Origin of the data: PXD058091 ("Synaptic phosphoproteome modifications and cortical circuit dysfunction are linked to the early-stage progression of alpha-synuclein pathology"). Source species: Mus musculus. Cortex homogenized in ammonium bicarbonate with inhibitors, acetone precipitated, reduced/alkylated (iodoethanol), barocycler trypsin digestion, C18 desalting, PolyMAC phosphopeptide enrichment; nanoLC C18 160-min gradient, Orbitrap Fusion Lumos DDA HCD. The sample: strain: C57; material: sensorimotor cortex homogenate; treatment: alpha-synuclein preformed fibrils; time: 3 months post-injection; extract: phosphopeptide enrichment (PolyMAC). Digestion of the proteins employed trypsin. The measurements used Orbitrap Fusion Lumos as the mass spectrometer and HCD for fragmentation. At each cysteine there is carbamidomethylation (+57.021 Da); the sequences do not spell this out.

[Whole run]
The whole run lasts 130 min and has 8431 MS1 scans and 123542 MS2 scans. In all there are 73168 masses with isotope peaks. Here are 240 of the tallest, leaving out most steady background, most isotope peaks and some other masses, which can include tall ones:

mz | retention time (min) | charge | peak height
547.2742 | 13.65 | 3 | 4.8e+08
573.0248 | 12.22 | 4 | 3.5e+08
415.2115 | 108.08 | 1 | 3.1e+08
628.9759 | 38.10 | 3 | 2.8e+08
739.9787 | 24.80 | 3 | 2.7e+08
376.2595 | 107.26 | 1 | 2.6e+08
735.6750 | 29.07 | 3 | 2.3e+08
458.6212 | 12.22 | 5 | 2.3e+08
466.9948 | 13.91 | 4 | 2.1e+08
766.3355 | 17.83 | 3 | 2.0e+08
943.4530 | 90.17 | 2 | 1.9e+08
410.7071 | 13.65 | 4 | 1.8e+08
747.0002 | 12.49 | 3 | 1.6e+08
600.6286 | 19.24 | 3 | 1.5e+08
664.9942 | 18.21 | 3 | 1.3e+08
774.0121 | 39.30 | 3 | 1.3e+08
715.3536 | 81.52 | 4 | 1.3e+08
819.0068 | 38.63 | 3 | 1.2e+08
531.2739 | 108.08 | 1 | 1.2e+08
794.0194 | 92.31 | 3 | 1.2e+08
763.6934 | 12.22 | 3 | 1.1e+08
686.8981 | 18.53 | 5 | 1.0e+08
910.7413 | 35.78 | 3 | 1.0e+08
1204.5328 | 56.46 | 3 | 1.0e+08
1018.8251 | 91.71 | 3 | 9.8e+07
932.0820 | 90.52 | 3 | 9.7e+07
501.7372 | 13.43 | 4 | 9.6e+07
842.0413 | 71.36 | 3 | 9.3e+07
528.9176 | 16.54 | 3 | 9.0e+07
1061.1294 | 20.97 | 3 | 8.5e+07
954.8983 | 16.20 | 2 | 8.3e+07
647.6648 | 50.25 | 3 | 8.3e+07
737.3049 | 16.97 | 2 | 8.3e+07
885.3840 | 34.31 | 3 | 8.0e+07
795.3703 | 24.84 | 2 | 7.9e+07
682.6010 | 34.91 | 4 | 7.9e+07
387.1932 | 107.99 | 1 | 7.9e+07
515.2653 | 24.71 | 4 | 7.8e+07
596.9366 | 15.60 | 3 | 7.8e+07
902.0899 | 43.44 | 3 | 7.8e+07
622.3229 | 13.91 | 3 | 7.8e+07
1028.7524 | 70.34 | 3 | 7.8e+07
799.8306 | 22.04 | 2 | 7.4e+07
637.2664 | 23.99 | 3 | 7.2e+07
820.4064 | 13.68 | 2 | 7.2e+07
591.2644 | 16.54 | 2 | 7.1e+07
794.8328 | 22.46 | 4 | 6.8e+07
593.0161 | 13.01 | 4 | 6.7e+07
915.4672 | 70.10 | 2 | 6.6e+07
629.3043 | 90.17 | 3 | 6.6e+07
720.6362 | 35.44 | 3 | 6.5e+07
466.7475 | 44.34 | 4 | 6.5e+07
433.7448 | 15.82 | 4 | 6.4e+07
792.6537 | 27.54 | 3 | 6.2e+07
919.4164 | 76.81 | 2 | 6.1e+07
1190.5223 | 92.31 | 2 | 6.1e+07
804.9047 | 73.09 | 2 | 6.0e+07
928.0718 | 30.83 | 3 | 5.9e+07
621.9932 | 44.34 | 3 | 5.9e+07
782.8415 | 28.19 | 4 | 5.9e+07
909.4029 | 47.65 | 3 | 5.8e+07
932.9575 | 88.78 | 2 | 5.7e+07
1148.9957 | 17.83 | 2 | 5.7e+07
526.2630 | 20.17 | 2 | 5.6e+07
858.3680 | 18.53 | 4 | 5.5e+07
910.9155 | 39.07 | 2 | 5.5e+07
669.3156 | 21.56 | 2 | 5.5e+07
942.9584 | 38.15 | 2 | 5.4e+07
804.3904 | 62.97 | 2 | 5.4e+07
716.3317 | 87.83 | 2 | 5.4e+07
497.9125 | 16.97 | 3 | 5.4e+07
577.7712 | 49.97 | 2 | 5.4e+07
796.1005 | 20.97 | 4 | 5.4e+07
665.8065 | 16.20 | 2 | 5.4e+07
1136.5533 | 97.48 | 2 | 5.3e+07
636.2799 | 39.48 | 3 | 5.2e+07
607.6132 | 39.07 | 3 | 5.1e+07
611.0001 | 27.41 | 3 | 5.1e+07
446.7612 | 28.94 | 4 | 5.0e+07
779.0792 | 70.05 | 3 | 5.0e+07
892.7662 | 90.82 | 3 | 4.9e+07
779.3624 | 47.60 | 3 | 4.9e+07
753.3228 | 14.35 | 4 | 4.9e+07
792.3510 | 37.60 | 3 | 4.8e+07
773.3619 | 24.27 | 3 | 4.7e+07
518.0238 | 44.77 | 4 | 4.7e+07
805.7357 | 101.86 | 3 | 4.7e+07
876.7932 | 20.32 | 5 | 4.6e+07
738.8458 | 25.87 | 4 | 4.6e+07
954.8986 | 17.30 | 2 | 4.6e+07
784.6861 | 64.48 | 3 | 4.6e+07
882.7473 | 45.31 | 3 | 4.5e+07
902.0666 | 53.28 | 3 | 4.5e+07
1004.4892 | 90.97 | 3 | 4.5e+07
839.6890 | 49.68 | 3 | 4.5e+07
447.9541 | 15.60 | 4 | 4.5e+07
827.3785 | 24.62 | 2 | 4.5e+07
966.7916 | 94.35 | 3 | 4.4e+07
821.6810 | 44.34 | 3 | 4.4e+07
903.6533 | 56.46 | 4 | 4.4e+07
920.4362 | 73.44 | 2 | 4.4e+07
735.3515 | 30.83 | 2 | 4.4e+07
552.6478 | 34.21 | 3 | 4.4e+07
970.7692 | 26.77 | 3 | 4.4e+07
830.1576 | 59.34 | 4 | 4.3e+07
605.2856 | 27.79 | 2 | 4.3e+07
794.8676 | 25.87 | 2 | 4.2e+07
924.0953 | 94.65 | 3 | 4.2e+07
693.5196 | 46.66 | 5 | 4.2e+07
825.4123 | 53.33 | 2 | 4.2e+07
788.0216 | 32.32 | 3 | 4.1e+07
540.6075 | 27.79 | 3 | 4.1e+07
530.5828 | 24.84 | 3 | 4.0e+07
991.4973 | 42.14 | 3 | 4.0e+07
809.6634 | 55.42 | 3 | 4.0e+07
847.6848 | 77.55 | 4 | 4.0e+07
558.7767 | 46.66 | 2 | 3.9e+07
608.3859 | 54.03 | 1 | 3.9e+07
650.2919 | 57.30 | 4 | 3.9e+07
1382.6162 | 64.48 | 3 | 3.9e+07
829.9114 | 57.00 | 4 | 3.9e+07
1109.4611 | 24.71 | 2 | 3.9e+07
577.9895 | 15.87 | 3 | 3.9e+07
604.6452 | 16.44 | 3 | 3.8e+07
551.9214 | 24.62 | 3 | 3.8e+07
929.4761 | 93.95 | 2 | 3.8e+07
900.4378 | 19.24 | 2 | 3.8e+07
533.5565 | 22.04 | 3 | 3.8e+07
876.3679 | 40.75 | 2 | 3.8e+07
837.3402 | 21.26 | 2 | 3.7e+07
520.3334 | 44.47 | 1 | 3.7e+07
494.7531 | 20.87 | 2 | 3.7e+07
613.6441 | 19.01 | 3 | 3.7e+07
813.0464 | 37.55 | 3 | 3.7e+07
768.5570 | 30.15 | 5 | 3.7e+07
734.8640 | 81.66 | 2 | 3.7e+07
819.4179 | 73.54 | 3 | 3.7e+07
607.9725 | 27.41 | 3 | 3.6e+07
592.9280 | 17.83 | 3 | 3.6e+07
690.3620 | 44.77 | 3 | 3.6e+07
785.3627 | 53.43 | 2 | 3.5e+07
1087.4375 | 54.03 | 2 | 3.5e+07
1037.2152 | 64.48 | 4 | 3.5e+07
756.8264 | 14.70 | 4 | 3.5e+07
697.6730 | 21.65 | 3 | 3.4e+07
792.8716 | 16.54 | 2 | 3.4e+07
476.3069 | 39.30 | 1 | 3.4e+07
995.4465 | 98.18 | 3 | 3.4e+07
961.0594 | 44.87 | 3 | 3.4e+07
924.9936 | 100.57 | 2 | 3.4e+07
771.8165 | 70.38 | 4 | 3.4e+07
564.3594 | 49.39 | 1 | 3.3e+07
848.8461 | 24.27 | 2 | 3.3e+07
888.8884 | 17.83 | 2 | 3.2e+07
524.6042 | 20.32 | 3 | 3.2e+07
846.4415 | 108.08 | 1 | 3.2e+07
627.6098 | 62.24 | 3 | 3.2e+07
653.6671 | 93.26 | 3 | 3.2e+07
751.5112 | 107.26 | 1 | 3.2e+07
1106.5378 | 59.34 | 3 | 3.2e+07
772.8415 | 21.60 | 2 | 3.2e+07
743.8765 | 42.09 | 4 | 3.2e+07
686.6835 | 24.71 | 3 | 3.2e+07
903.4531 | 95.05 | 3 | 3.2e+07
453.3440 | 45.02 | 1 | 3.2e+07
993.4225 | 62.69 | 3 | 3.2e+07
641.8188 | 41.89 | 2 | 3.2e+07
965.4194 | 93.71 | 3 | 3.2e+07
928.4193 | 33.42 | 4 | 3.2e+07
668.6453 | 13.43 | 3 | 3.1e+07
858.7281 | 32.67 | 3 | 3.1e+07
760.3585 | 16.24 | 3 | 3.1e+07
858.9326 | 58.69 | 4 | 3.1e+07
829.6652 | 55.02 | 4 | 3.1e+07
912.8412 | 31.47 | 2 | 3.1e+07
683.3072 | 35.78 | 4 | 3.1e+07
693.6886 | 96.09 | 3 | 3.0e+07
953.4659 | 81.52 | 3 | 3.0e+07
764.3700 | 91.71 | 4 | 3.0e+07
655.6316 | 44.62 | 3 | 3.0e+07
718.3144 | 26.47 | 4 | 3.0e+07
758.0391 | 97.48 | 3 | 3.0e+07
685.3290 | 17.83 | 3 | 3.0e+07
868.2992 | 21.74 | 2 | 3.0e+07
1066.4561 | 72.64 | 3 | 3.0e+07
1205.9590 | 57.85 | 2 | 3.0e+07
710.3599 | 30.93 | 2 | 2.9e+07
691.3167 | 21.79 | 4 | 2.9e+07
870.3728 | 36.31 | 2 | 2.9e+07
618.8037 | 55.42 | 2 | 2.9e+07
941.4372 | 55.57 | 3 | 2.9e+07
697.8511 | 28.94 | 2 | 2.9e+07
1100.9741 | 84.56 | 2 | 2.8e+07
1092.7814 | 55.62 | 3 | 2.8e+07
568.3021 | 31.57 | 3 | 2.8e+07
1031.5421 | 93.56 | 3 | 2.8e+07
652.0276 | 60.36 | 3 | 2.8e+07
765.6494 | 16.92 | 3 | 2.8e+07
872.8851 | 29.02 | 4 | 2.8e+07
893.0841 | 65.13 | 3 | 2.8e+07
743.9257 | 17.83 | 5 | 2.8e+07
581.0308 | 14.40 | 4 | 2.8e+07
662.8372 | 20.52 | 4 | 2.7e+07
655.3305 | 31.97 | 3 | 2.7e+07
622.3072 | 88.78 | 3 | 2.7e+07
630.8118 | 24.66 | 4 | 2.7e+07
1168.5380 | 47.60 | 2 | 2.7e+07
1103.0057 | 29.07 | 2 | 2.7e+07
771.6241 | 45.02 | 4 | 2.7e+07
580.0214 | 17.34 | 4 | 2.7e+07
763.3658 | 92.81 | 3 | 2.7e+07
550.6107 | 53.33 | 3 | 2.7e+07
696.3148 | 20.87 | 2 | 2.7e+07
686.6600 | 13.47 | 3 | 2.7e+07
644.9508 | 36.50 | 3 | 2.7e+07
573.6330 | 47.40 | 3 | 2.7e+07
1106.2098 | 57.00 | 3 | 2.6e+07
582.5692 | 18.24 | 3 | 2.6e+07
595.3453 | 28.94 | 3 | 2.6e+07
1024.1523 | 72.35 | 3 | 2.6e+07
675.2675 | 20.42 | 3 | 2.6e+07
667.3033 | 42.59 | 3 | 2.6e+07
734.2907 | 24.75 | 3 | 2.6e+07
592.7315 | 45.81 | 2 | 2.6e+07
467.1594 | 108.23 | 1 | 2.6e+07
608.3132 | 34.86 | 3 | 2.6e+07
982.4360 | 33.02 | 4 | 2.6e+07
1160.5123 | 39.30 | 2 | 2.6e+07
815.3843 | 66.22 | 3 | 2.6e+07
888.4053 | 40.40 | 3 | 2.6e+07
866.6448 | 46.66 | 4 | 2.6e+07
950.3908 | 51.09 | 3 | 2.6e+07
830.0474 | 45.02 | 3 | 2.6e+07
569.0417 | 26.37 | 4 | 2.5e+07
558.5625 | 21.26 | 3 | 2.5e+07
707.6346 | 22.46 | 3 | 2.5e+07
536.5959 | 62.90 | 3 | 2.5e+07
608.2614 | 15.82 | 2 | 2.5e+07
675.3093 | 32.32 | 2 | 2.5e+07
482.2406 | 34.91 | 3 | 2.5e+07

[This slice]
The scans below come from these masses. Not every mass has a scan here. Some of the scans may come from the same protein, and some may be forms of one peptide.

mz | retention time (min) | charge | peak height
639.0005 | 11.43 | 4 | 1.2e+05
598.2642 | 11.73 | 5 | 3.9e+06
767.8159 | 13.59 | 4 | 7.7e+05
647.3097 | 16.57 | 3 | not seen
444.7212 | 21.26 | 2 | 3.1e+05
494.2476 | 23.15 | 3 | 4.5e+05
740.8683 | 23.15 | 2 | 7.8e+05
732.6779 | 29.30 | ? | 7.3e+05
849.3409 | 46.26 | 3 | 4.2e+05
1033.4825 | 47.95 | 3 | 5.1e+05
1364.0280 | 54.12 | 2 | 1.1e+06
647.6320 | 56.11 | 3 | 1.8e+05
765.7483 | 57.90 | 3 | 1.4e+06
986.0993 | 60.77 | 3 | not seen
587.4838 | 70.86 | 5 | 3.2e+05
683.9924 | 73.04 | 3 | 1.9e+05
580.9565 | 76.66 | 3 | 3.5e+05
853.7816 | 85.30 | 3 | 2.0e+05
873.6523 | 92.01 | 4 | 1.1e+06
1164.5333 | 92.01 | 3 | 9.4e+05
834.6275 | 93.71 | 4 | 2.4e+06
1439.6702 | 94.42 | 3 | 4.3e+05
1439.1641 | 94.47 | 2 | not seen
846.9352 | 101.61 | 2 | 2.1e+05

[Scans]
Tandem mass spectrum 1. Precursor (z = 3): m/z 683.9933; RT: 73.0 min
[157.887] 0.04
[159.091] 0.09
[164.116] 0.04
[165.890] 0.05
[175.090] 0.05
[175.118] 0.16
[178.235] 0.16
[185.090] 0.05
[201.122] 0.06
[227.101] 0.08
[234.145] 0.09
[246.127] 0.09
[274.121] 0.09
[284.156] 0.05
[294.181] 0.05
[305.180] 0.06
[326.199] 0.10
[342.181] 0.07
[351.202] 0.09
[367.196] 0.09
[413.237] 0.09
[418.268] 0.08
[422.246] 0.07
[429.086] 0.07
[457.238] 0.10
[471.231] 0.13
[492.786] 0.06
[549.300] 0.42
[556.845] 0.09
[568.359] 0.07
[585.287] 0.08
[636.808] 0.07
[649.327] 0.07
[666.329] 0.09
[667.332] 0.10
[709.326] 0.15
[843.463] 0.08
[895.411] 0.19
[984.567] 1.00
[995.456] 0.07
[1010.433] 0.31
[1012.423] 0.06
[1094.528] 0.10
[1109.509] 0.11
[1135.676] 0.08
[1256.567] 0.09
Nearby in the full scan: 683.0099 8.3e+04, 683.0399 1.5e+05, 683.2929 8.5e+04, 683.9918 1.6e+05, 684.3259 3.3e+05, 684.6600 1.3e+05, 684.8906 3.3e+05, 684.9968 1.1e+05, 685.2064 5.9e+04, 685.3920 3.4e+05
Peptide: T[+79.9663]KRSIQFVDWCPTGFK - 60%; or TKRS[+79.9663]IQFVDWCPTGFK - 40%
The peaks do not settle the modification site.
Assigned peaks, taking the likeliest candidate: y2 (294.181), y3 (351.202), y5 (549.300), y6 (709.326), y7 (895.411), y8 (1010.433), y9 (1109.509), y10 (1256.567), b5 (666.329), b7²⁺ (471.231), b5-H3PO4 (568.359), b7-H3PO4 (843.463), b7-H3PO4²⁺ (422.246), imm W (159.091)

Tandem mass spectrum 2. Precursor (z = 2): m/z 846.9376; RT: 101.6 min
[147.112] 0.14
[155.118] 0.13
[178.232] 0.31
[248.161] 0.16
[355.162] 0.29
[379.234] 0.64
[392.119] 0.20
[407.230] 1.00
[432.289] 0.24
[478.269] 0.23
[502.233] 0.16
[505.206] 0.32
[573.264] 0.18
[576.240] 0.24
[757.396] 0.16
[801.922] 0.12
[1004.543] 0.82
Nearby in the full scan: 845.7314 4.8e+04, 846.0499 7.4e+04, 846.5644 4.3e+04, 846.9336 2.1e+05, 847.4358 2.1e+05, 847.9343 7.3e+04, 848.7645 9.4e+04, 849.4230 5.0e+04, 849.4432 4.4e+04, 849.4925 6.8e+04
Peptide: [-17.0265]-QLS[+79.9663]IALPQEFAALTK - 99%
Assigned peaks: y1 (147.112), y2 (248.161), y4 (432.289), y9 (1004.543), b3 (392.119), b4 (505.206), b5 (576.240), b4-H3PO4 (407.230), b5-H3PO4 (478.269), internal PQE (355.162), internal PQEF (502.233), internal PQEFA (573.264)

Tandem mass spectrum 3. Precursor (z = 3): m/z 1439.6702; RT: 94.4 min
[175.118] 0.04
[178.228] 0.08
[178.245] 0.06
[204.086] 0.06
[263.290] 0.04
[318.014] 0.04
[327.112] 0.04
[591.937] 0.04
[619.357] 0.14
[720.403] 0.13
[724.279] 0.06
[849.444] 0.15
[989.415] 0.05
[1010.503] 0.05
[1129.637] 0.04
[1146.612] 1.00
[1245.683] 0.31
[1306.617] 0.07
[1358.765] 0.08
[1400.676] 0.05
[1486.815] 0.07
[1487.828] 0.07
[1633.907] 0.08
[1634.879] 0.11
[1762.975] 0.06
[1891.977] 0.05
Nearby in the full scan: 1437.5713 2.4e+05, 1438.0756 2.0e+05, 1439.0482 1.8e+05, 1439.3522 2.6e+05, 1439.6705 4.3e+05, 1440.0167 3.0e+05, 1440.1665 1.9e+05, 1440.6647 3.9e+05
Peptide: SSSMDQKTPEANSR[+0.9840]ASSPCQEFEQFQIVPTVETPYLAR - 20%; or SSSMDQKTPEAN[+0.9840]SRASSPCQEFEQFQIVPTVETPYLAR - 10%; or SSSMDQKTPEANSRASSPCQEFEQFQ[+0.9840]IVPTVETPYLAR - 10%; or SSSMDQKTPEANSRASSPCQEFEQ[+0.9840]FQIVPTVETPYLAR - 5%
The peaks do not settle the modification site.
Assigned peaks, taking the likeliest candidate: y1 (175.118), y5 (619.357), y6 (720.403), y7 (849.444), y10 (1146.612), y11 (1245.683), y12 (1358.765), y13 (1486.815), y13+i (1487.828)

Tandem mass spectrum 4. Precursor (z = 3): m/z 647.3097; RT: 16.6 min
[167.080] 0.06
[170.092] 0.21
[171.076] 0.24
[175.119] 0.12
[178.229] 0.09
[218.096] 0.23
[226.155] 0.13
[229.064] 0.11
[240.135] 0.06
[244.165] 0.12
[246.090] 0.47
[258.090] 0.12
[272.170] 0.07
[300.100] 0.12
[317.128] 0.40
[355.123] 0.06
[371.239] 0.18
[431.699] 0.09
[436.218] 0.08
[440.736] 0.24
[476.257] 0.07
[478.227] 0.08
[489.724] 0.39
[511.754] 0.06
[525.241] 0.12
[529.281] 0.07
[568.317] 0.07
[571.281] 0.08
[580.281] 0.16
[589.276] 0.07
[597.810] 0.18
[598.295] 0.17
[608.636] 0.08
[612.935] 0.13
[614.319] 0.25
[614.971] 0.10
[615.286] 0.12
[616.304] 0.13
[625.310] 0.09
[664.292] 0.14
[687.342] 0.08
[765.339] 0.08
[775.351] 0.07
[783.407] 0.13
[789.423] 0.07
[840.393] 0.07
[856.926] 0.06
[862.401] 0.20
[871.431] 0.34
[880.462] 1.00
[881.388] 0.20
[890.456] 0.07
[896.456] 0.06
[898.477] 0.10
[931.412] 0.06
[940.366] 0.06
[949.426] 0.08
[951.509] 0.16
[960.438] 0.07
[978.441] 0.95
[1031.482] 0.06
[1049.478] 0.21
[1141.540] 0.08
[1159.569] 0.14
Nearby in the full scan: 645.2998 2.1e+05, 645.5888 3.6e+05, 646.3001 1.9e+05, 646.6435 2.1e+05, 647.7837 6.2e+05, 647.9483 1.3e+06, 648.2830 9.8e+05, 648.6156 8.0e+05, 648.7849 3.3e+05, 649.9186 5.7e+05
Peptide: unknown

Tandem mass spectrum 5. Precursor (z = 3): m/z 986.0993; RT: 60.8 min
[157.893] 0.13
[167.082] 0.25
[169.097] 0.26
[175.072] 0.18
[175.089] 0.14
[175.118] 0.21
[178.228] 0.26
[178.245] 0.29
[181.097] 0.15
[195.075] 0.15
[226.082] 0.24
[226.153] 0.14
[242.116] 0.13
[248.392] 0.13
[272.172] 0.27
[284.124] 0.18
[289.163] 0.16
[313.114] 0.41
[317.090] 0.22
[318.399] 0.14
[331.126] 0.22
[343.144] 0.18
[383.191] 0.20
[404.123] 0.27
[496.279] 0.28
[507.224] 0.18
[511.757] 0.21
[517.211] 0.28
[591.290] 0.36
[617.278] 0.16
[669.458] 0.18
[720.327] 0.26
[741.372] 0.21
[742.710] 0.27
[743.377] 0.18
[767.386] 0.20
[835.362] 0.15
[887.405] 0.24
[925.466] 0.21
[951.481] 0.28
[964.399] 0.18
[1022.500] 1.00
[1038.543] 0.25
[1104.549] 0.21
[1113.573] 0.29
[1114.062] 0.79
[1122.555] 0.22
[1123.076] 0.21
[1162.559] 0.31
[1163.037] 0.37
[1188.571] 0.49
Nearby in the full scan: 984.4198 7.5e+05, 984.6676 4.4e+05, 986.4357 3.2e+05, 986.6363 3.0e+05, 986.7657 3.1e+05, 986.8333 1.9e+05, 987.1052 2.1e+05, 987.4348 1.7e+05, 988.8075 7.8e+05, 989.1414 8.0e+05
Peptide: SSCSLPPSLTTSTLAS[+79.9663]PS[+79.9663]PPSSGHSTPR - 55%; or SSCSLPPSLTTS[+79.9663]TLASPS[+79.9663]PPSSGHSTPR - 5%; or SSCSLPPS[+79.9663]LTTSTLASPS[+79.9663]PPSSGHSTPR - 5%; or SSCSLPPSLTTST[+79.9663]LASPS[+79.9663]PPSSGHSTPR - 5%
The peaks do not settle the modification site.
Assigned peaks, taking the likeliest candidate: y1 (175.118), y2 (272.172), y7 (741.372), y9 (925.466), y10 (1022.500), y10²⁺ (511.757), b2 (175.072), y12-H3PO4 (1188.571), y23-H3PO4²⁺ (1162.559), b3-H2O (317.090), b4-H2O (404.123), b5-H2O (517.211), internal PPSLT (496.279)

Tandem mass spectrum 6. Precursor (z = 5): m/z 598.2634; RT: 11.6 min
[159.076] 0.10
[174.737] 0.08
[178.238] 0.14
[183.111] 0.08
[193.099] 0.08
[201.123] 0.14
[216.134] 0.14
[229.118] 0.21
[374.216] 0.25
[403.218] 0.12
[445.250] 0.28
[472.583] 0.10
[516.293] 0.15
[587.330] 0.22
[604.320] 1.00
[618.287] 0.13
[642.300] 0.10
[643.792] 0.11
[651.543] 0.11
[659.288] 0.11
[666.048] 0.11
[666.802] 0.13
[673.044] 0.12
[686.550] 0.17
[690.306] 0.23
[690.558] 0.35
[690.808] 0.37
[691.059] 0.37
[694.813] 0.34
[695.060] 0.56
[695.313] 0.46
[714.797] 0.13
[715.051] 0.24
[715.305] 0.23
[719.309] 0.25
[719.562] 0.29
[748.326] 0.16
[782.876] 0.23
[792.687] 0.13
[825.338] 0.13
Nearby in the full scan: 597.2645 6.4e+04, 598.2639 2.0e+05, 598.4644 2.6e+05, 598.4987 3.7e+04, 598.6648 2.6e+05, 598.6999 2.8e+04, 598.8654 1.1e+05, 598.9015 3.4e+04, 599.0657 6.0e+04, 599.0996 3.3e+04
Peptide: IDASKNEEDEGHSNSS[+79.9663]PRHTEAAAAQR - 75%
Assigned peaks: y3 (374.216), y4 (445.250), y5 (516.293), y6 (587.330), y11²⁺ (604.320), y11³⁺ (403.218), b2 (229.118), y15-H3PO4²⁺ (782.876), a2 (201.123)

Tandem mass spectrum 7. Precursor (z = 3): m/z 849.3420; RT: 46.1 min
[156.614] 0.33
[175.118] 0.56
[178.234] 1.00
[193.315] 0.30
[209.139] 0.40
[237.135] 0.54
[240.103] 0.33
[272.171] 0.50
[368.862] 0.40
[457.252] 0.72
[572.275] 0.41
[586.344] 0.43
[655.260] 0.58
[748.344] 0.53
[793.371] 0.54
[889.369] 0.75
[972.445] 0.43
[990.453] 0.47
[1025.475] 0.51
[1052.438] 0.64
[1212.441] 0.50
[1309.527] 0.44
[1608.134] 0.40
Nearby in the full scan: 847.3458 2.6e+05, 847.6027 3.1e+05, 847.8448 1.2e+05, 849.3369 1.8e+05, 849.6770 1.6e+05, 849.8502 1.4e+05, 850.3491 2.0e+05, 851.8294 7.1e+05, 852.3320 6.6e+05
Peptide: GS[+79.9663]QVTHSSLEMPCYDSDDANPR - 45%; or GSQVT[+79.9663]HSSLEMPCYDSDDANPR - 20%; or GSQVTHSS[+79.9663]LEMPCYDSDDANPR - 15%; or GSQVTHS[+79.9663]SLEMPCYDSDDANPR - 10%
The peaks do not settle the modification site.
Assigned peaks, taking the likeliest candidate: y1 (175.118), y2 (272.171), y4 (457.252), y5 (572.275), y8 (889.369), y9 (1052.438), y10 (1212.441), y11 (1309.527), y11²⁺ (655.260)

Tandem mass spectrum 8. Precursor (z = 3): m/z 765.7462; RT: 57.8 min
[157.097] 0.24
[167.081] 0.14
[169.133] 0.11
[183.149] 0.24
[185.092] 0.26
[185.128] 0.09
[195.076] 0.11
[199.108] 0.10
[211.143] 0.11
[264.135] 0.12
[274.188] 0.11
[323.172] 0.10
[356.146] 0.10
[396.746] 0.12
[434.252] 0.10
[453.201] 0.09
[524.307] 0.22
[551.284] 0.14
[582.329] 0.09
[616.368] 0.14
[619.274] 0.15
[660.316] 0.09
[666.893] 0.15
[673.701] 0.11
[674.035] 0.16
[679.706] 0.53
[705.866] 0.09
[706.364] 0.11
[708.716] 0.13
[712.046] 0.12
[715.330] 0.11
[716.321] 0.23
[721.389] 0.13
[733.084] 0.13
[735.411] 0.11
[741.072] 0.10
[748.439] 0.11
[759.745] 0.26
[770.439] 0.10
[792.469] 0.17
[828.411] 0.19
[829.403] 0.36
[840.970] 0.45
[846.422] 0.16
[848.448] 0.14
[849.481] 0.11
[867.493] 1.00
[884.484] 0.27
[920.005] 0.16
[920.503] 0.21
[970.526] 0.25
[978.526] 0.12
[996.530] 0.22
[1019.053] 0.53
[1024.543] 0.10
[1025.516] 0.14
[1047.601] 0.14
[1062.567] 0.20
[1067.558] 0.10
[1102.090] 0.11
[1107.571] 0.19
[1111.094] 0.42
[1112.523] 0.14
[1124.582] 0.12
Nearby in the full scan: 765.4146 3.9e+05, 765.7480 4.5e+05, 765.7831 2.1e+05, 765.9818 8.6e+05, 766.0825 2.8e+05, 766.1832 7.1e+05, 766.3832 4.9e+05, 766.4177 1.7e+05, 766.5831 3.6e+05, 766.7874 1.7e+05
Peptide: unidentified

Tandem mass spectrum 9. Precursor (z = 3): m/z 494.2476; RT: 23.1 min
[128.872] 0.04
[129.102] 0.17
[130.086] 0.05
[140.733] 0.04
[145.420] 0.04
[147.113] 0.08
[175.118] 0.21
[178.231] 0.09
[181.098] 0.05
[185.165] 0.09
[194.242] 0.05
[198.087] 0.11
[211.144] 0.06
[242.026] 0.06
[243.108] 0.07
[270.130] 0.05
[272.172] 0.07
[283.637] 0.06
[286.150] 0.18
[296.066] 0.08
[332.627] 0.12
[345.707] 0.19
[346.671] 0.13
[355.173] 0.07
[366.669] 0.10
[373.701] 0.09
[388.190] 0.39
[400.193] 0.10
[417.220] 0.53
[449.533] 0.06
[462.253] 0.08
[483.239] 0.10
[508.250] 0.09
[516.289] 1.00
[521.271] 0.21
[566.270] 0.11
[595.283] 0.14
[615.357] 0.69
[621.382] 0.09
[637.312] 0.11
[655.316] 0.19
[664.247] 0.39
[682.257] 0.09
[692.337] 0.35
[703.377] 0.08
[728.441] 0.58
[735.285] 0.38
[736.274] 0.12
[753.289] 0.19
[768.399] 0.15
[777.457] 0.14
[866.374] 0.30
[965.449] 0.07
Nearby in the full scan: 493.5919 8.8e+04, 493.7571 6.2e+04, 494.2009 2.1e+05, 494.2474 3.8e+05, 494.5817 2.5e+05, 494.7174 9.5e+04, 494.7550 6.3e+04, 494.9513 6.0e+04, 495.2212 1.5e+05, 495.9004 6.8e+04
Peptide: RES[+79.9663]QTALVVNQR - 99%
Assigned peaks: y1 (175.118), y3 (417.220), y4 (516.289), y5 (615.357), y6 (728.441), b2 (286.150), b5 (682.257), b6 (753.289), b7 (866.374), b8 (965.449), y3-NH3 (400.193), b3-H3PO4 (355.173), b4-H3PO4 (483.239), b5-H2O (664.247), b5-H2O²⁺ (332.627), b6-H3PO4 (655.316), b6-H2O (735.285), b6-NH3 (736.274), b7-H3PO4 (768.399), internal NQ (243.108), internal S[+79.9663]Q (296.066)

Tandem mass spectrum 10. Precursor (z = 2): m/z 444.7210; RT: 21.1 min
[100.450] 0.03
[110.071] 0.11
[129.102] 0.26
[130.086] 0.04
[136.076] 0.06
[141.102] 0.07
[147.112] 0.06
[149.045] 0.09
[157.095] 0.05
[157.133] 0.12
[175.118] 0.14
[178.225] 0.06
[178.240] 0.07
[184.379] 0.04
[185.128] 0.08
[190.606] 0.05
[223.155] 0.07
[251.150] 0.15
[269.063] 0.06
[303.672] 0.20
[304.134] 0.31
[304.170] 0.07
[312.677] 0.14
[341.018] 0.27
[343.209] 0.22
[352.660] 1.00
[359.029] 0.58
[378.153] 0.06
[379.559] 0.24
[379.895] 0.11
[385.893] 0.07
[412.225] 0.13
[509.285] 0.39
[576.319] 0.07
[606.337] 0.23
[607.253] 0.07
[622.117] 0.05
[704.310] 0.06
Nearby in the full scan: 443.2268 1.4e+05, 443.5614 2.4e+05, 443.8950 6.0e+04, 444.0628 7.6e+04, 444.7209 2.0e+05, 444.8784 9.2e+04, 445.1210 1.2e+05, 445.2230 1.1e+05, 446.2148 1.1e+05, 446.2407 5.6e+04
Peptide: LAPPS[+79.9663]PAR - 85%
Assigned peaks: y1 (175.118), y3 (343.209), y5 (607.253), y5²⁺ (304.134), y6 (704.310), y6²⁺ (352.660), b2 (185.128), y4-H3PO4 (412.225), y5-H3PO4 (509.285), y6-H3PO4 (606.337), y6-H3PO4²⁺ (303.672), a2 (157.133)

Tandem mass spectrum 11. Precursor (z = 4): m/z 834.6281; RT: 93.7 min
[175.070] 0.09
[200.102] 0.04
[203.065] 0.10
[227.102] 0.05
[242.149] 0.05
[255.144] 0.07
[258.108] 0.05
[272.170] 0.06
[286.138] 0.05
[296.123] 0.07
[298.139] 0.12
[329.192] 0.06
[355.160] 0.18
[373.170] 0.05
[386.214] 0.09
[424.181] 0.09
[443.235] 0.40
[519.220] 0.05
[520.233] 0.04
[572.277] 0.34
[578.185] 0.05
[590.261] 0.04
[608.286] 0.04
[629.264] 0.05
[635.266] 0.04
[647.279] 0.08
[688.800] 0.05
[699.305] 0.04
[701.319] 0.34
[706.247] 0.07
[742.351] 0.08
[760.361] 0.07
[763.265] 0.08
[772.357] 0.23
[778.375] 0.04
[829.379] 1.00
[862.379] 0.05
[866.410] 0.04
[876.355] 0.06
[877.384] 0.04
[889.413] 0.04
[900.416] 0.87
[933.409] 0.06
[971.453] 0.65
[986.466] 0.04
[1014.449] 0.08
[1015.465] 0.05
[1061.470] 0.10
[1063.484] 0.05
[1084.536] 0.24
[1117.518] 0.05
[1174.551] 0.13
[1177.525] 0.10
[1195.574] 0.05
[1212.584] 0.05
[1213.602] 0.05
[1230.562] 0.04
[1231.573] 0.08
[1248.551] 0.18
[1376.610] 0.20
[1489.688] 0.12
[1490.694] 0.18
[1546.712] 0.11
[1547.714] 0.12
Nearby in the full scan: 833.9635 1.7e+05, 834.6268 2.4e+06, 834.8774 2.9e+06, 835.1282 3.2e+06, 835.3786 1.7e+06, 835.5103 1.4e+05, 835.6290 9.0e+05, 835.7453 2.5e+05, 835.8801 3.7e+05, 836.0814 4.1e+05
Peptide: DSLGDFIEHYAQLGPSS[+79.9663]PEQLAAGAEEGGGPR - 75%; or DSLGDFIEHYAQLGPS[+79.9663]SPEQLAAGAEEGGGPR - 20%
The peaks do not settle the modification site.
Assigned peaks, taking the likeliest candidate: y2 (272.170), y3 (329.192), y4 (386.214), y5 (443.235), y6 (572.277), y7 (701.319), y8 (772.357), y9 (829.379), y10 (900.416), y11 (971.453), y12 (1084.536), y13 (1212.584), b2 (203.065), b4 (373.170), b6 (635.266), b8 (877.384), b9 (1014.449), b10 (1177.525), b11 (1248.551), b12 (1376.610), b12²⁺ (688.800), b13 (1489.688), b14 (1546.712), y2-NH3 (255.144), y13-NH3 (1195.574), b3-H2O (298.139), b4-H2O (355.160), a2 (175.070), internal AQ (200.102), internal PE (227.102), internal QL (242.149), internal EQ (258.108), internal LGD (286.138), internal PSS[+79.9663]PE (578.185), internal PSS[+79.9663]PEQ (706.247), b13+i (1490.694), b14+i (1547.714)

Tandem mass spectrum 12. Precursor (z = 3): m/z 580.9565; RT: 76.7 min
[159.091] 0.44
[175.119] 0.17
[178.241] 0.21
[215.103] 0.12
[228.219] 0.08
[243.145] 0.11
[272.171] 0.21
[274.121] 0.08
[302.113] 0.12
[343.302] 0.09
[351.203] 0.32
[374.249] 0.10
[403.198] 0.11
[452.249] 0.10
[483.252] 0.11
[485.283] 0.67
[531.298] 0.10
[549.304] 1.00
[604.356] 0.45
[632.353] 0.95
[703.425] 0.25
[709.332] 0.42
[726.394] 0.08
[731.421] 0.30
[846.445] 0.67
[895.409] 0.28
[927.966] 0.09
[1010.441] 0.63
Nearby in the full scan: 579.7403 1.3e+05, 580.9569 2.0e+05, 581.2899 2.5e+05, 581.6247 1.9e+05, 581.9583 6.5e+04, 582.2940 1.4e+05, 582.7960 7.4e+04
Peptide: RSIQFVDWCPTGFK - 99%
Assigned peaks: y3 (351.203), y4 (452.249), y5 (549.304), y6 (709.332), y7 (895.409), y8 (1010.441), b4 (485.283), b4²⁺ (243.145), b5 (632.353), b6 (731.421), b7 (846.445), y5-H2O (531.298), a5 (604.356), a6 (703.425), internal VD (215.103), internal DW (302.113), internal PTGF (403.198), imm W (159.091)

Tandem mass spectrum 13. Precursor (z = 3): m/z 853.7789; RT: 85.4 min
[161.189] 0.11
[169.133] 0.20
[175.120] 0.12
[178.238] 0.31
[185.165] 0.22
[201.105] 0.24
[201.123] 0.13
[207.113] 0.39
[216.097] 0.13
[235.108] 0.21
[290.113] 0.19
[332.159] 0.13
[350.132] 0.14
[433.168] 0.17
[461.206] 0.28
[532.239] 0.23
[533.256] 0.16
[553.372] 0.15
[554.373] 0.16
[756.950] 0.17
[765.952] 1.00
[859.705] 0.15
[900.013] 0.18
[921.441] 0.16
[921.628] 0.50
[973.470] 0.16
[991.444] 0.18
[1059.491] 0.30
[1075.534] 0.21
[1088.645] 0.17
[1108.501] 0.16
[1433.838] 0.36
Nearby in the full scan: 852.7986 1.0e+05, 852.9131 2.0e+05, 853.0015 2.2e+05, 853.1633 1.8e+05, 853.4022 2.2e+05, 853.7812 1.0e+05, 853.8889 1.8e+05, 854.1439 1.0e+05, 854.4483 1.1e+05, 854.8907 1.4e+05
Peptide: SFDTVIGAGT[+79.9663]PPGQTEPLLVVRPK - 85%
Assigned peaks: y8 (921.628), y13 (1433.838), y14²⁺ (765.952), b2 (235.108), b3 (350.132), y14-H2O²⁺ (756.950), y18-H3PO4²⁺ (900.013), b4-H2O (433.168), b5-H2O (532.239), a2 (207.113), internal TV (201.123)

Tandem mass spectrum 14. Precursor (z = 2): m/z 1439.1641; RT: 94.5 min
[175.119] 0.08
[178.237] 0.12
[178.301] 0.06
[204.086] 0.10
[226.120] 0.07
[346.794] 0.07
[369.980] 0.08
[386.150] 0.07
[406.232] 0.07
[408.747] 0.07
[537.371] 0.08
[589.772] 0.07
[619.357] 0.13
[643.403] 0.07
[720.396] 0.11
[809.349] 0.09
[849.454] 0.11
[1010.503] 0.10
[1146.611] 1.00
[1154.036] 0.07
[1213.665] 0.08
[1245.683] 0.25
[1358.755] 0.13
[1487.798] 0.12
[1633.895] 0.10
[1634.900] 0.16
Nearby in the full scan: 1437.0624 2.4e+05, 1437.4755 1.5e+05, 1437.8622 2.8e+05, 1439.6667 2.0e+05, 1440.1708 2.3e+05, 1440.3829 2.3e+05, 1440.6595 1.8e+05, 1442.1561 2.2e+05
Peptide: ASS[+79.9663]PCQEFEQFQIVPTVETPYLAR - 70%; or AS[+79.9663]SPCQEFEQFQIVPTVETPYLAR - 20%
The peaks do not settle the modification site.
Assigned peaks, taking the likeliest candidate: y1 (175.119), y5 (619.357), y6 (720.396), y7 (849.454), y10 (1146.611), y11 (1245.683), y12 (1358.755), y14 (1633.895), internal PCQ (386.150), y14+i (1634.900)

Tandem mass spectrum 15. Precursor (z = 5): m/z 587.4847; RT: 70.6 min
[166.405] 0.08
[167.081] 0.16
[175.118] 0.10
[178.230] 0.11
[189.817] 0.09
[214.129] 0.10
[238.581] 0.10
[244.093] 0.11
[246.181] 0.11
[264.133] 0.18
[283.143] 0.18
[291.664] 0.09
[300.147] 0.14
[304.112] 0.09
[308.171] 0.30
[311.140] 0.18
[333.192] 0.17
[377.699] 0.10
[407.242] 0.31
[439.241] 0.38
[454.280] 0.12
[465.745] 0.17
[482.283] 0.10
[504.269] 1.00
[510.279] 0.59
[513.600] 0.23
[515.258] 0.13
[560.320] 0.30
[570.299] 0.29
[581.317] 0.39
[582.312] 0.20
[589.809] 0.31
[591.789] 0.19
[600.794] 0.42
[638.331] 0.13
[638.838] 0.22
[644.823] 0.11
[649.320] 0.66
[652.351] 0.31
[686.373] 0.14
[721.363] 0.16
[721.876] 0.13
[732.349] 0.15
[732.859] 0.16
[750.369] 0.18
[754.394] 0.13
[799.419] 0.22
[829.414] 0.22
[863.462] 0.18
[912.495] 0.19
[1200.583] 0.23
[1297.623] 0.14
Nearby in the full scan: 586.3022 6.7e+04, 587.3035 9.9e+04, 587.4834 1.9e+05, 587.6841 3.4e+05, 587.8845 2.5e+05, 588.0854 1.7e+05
Peptide: RGPAGAAAFLHEPPS[+79.9663]PPPSFDHYLGHK - 99%
Assigned peaks: y4 (454.280), y6 (754.394), y6²⁺ (377.699), y10 (1200.583), y10²⁺ (600.794), y11 (1297.623), y11²⁺ (649.320), b2 (214.129), b5 (439.241), b6 (510.279), b7 (581.317), b8 (652.351), b9 (799.419), b10 (912.495), b12²⁺ (589.809), b13²⁺ (638.331), y10-H2O²⁺ (591.789), y13-H3PO4²⁺ (732.349), y15-H3PO4²⁺ (829.414), b15-H3PO4²⁺ (721.363), a6 (482.283), internal LGH (308.171)

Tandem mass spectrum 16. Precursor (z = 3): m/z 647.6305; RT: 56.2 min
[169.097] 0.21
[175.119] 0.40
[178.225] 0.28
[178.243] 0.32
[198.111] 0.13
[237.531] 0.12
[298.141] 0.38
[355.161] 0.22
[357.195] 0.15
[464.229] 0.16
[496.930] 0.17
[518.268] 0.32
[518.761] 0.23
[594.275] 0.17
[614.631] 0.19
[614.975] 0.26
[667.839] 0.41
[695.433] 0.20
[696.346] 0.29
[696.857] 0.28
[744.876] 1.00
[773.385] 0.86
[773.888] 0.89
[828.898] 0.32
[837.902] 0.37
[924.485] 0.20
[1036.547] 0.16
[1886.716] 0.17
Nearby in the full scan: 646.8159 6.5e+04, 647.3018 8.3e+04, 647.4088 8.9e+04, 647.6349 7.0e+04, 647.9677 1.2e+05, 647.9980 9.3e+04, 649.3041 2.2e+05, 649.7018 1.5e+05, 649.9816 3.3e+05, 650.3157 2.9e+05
Peptide: S[+79.9663]VEGPGGLEPSLDEYRR - 90%
Assigned peaks: y1 (175.119), y8²⁺ (518.268), y11²⁺ (667.839), y12²⁺ (696.346), y13²⁺ (744.876), y14²⁺ (773.385), y15²⁺ (837.902), y15-H2O²⁺ (828.898), b2-H3PO4 (169.097), b3-H3PO4 (298.141), b4-H3PO4 (355.161), prec-H3PO4³⁺ (614.975), y14²⁺+i (773.888)

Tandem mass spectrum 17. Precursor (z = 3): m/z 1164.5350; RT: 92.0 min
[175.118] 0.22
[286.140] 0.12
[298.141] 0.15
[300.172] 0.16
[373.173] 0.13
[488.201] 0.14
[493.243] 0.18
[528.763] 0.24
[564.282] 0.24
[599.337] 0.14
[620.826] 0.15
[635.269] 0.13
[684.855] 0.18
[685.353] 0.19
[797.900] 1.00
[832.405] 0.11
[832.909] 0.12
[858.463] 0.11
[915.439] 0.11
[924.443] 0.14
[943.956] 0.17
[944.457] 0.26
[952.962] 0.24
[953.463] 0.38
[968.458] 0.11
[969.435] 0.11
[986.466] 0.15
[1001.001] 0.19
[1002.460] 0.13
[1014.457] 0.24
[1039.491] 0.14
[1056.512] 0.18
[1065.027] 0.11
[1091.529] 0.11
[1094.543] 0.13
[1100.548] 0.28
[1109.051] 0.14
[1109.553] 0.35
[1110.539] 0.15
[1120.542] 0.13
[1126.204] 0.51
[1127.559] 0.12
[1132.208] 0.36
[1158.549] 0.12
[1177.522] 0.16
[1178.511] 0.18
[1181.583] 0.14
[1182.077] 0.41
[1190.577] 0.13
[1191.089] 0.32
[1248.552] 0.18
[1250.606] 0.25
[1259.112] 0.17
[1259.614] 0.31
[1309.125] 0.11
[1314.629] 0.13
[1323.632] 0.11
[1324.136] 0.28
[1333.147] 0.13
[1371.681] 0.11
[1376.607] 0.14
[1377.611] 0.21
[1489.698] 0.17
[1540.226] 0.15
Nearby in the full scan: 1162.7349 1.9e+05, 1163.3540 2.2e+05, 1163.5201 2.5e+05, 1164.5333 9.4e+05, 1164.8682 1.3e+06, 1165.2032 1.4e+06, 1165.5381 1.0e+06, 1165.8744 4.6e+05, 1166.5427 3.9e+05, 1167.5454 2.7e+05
Peptide: DSLGDFIEHYAQLGPSS[+79.9663]PEQLAAGAEEGGGPRR - 95%
Assigned peaks: y1 (175.118), y6 (599.337), y6²⁺ (300.172), y10²⁺ (493.243), y11 (1056.512), y11²⁺ (528.763), y12 (1127.559), y12²⁺ (564.282), y13²⁺ (620.826), y14²⁺ (684.855), y16²⁺ (797.900), b4 (373.173), b5 (488.201), b6 (635.269), b9 (1014.457), b10 (1177.522), b11 (1248.552), b12 (1376.607), b13 (1489.698), y10-NH3 (968.458), y11-NH3 (1039.491), y12-H2O (1109.553), y12-NH3 (1110.539), y17-H3PO4²⁺ (832.405), y19-H3PO4²⁺ (924.443), y20-H3PO4²⁺ (952.962), y23-H3PO4²⁺ (1109.051), y24-H3PO4²⁺ (1190.577), y25-H3PO4²⁺ (1259.112), y26-H3PO4²⁺ (1323.632), b3-H2O (298.141), prec-H2O³⁺ (1158.549), internal LGD (286.140), y14²⁺+i (685.353), y17-H3PO4²⁺+i (832.909), y20-H3PO4²⁺+i (953.463), y24-H3PO4²⁺+i (1191.089), y25-H3PO4²⁺+i (1259.614), y26-H3PO4²⁺+i (1324.136), b12+i (1377.611)

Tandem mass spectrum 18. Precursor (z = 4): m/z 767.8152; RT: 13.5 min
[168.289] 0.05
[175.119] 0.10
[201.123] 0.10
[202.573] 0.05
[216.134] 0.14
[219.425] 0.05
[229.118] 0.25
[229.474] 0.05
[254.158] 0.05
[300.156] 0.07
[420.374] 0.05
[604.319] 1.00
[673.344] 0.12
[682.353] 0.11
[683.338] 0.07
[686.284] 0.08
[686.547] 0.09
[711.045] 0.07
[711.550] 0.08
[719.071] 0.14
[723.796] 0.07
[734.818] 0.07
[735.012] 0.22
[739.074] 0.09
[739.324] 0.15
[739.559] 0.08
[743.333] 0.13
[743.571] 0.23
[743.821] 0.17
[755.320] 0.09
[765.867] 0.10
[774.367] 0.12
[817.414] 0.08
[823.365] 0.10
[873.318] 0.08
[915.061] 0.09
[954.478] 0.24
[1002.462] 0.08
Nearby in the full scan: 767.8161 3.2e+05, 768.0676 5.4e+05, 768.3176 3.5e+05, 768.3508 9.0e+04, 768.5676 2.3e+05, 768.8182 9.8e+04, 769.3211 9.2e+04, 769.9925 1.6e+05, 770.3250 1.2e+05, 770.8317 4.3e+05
Peptide: IDAS[+79.9663]KNEEDEGHSNSS[+79.9663]PRHTEAAAAQR picked at isotope +1 - 40%; or IDASKNEEDEGHS[+79.9663]NSS[+79.9663]PRHTEAAAAQR picked at isotope +1 - 25%; or IDASKNEEDEGHSNS[+79.9663]S[+79.9663]PRHTEAAAAQR picked at isotope +1 - 5%
The peaks do not settle the modification site.
Assigned peaks, taking the likeliest candidate: y1 (175.119), y8 (817.414), y9 (954.478), y11²⁺ (604.319), b2 (229.118), b3 (300.156), y13-H3PO4²⁺ (682.353), y15-NH3²⁺ (823.365), a2 (201.123)

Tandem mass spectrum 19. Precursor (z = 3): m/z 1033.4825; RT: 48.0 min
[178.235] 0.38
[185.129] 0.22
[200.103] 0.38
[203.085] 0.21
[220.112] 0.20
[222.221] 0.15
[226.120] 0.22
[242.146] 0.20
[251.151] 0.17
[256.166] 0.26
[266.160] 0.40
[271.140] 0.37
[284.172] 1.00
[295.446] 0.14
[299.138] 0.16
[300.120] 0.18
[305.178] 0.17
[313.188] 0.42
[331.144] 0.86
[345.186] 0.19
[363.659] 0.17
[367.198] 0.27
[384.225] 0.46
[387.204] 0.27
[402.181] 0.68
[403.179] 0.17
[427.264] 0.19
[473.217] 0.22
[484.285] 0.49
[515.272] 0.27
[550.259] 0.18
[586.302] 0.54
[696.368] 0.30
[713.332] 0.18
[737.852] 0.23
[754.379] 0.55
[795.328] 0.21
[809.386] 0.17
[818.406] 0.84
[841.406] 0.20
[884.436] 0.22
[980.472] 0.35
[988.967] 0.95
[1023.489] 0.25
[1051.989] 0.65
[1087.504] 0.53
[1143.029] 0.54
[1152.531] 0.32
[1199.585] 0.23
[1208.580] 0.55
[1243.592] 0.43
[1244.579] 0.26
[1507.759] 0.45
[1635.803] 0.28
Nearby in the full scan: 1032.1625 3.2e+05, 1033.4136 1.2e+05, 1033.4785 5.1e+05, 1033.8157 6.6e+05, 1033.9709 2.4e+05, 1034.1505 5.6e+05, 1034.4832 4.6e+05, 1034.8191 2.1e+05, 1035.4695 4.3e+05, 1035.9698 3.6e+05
Peptide: MAQALALQAGS[+79.9663]PEDGAPPRGSESTPDSLHK - 99%
Assigned peaks: y2 (284.172), y4 (484.285), y6 (696.368), y8 (884.436), y14 (1507.759), y14²⁺ (754.379), y16 (1635.803), y16²⁺ (818.406), y19²⁺ (988.967), b2 (203.085), b3 (331.144), b4 (402.181), b5 (515.272), b6 (586.302), y2-H2O (266.160), y20-H3PO4²⁺ (1023.489), y21-H3PO4²⁺ (1051.989), y22-H3PO4²⁺ (1087.504), y25-H3PO4²⁺ (1243.592), internal AL (185.129), internal AQ (200.103), internal GAP (226.120), internal LH (251.151), internal ALA (256.166), internal AQA (271.140), internal PDS (300.120), internal QAL (313.188), internal AQAL (384.225), internal PDSLH (550.259)

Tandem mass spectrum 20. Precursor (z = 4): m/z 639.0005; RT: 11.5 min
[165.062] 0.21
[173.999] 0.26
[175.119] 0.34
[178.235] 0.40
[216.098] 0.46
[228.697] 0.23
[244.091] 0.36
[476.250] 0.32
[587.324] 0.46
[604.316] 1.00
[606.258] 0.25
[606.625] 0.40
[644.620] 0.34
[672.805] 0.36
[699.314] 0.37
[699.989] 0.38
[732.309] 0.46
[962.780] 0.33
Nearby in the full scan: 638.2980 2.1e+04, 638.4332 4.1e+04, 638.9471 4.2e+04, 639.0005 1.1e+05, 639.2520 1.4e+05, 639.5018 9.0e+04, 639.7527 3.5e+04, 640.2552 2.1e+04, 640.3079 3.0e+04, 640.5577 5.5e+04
Peptide: NEEDEGHS[+79.9663]NSS[+79.9663]PRHTEAAAAQR - 35%; or NEEDEGHSNS[+79.9663]S[+79.9663]PRHTEAAAAQR - 20%
The peaks do not settle the modification site.
Assigned peaks, taking the likeliest candidate: y1 (175.119), y6 (587.324), y11²⁺ (604.316), b2 (244.091), a2 (216.098)

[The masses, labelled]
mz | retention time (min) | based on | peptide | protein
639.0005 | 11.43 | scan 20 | NEEDEGHS[+79.9663]NSS[+79.9663]PRHTEAAAAQR (only a guess) | Hnrnpd, if the peptide is right
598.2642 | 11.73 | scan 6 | IDASKNEEDEGHSNSS[+79.9663]PRHTEAAAAQR (uncertain) | Hnrnpd, if the peptide is right
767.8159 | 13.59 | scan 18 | IDAS[+79.9663]KNEEDEGHSNSS[+79.9663]PRHTEAAAAQR picked at isotope +1 (only a guess) | Hnrnpd, if the peptide is right
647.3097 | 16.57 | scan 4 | no label | -
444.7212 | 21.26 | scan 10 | LAPPS[+79.9663]PAR | Ppfia3
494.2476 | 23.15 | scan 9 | RES[+79.9663]QTALVVNQR | Tmem100
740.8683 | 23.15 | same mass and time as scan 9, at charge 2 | RES[+79.9663]QTALVVNQR | Tmem100
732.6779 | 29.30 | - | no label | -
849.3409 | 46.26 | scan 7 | GS[+79.9663]QVTHSSLEMPCYDSDDANPR (site uncertain) | Nav1
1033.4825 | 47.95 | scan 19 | MAQALALQAGS[+79.9663]PEDGAPPRGSESTPDSLHK | Ppfia3
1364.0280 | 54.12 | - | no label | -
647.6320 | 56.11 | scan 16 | S[+79.9663]VEGPGGLEPSLDEYRR | Fam171a2
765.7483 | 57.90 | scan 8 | no label | -
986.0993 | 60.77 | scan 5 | SSCSLPPSLTTSTLAS[+79.9663]PS[+79.9663]PPSSGHSTPR (uncertain) | Ppfia3, if the peptide is right
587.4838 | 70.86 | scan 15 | RGPAGAAAFLHEPPS[+79.9663]PPPSFDHYLGHK | Fam171a2
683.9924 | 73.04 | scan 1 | T[+79.9663]KRSIQFVDWCPTGFK (site uncertain) | Tuba1b (or a close relative)
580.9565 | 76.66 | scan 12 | RSIQFVDWCPTGFK | Tuba1b (or a close relative)
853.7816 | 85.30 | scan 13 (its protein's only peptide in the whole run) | SFDTVIGAGT[+79.9663]PPGQTEPLLVVRPK | Pcnx3 (rests on one peptide)
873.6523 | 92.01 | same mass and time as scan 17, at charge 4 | DSLGDFIEHYAQLGPSS[+79.9663]PEQLAAGAEEGGGPRR | Purb
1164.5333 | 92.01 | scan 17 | DSLGDFIEHYAQLGPSS[+79.9663]PEQLAAGAEEGGGPRR | Purb
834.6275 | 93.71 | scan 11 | DSLGDFIEHYAQLGPSS[+79.9663]PEQLAAGAEEGGGPR (site uncertain) | Purb
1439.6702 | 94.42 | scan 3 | SSSMDQKTPEANSR[+0.9840]ASSPCQEFEQFQIVPTVETPYLAR (only a guess) | Kif1b, if the peptide is right
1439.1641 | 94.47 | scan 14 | ASS[+79.9663]PCQEFEQFQIVPTVETPYLAR (site uncertain) | Kif1b
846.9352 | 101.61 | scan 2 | [-17.0265]-QLS[+79.9663]IALPQEFAALTK | Ppfia3

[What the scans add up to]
- Scans 1 and 12: 2 peptides of Tubulin alpha-1B chain (Tuba1b, P05213). These scans cover residues 337-352 of its 451 residues. Each could also come from a close relative.
- Scans 2, 10 and 19: 3 peptides of Liprin-alpha-3 (Ppfia3, P60469). These scans cover residues 73-87, 679-686 and 727-756 of its 1194 residues. Scan 5 may belong here too.
- Scans 11 and 17: 2 peptides of Transcriptional regulator protein Pur-beta (Purb, O35295). These scans cover residues 97-129 of its 324 residues.
- Scans 15 and 16: 2 peptides of Protein FAM171A2 (Fam171a2, A2A699). These scans cover residues 445-487 of its 822 residues.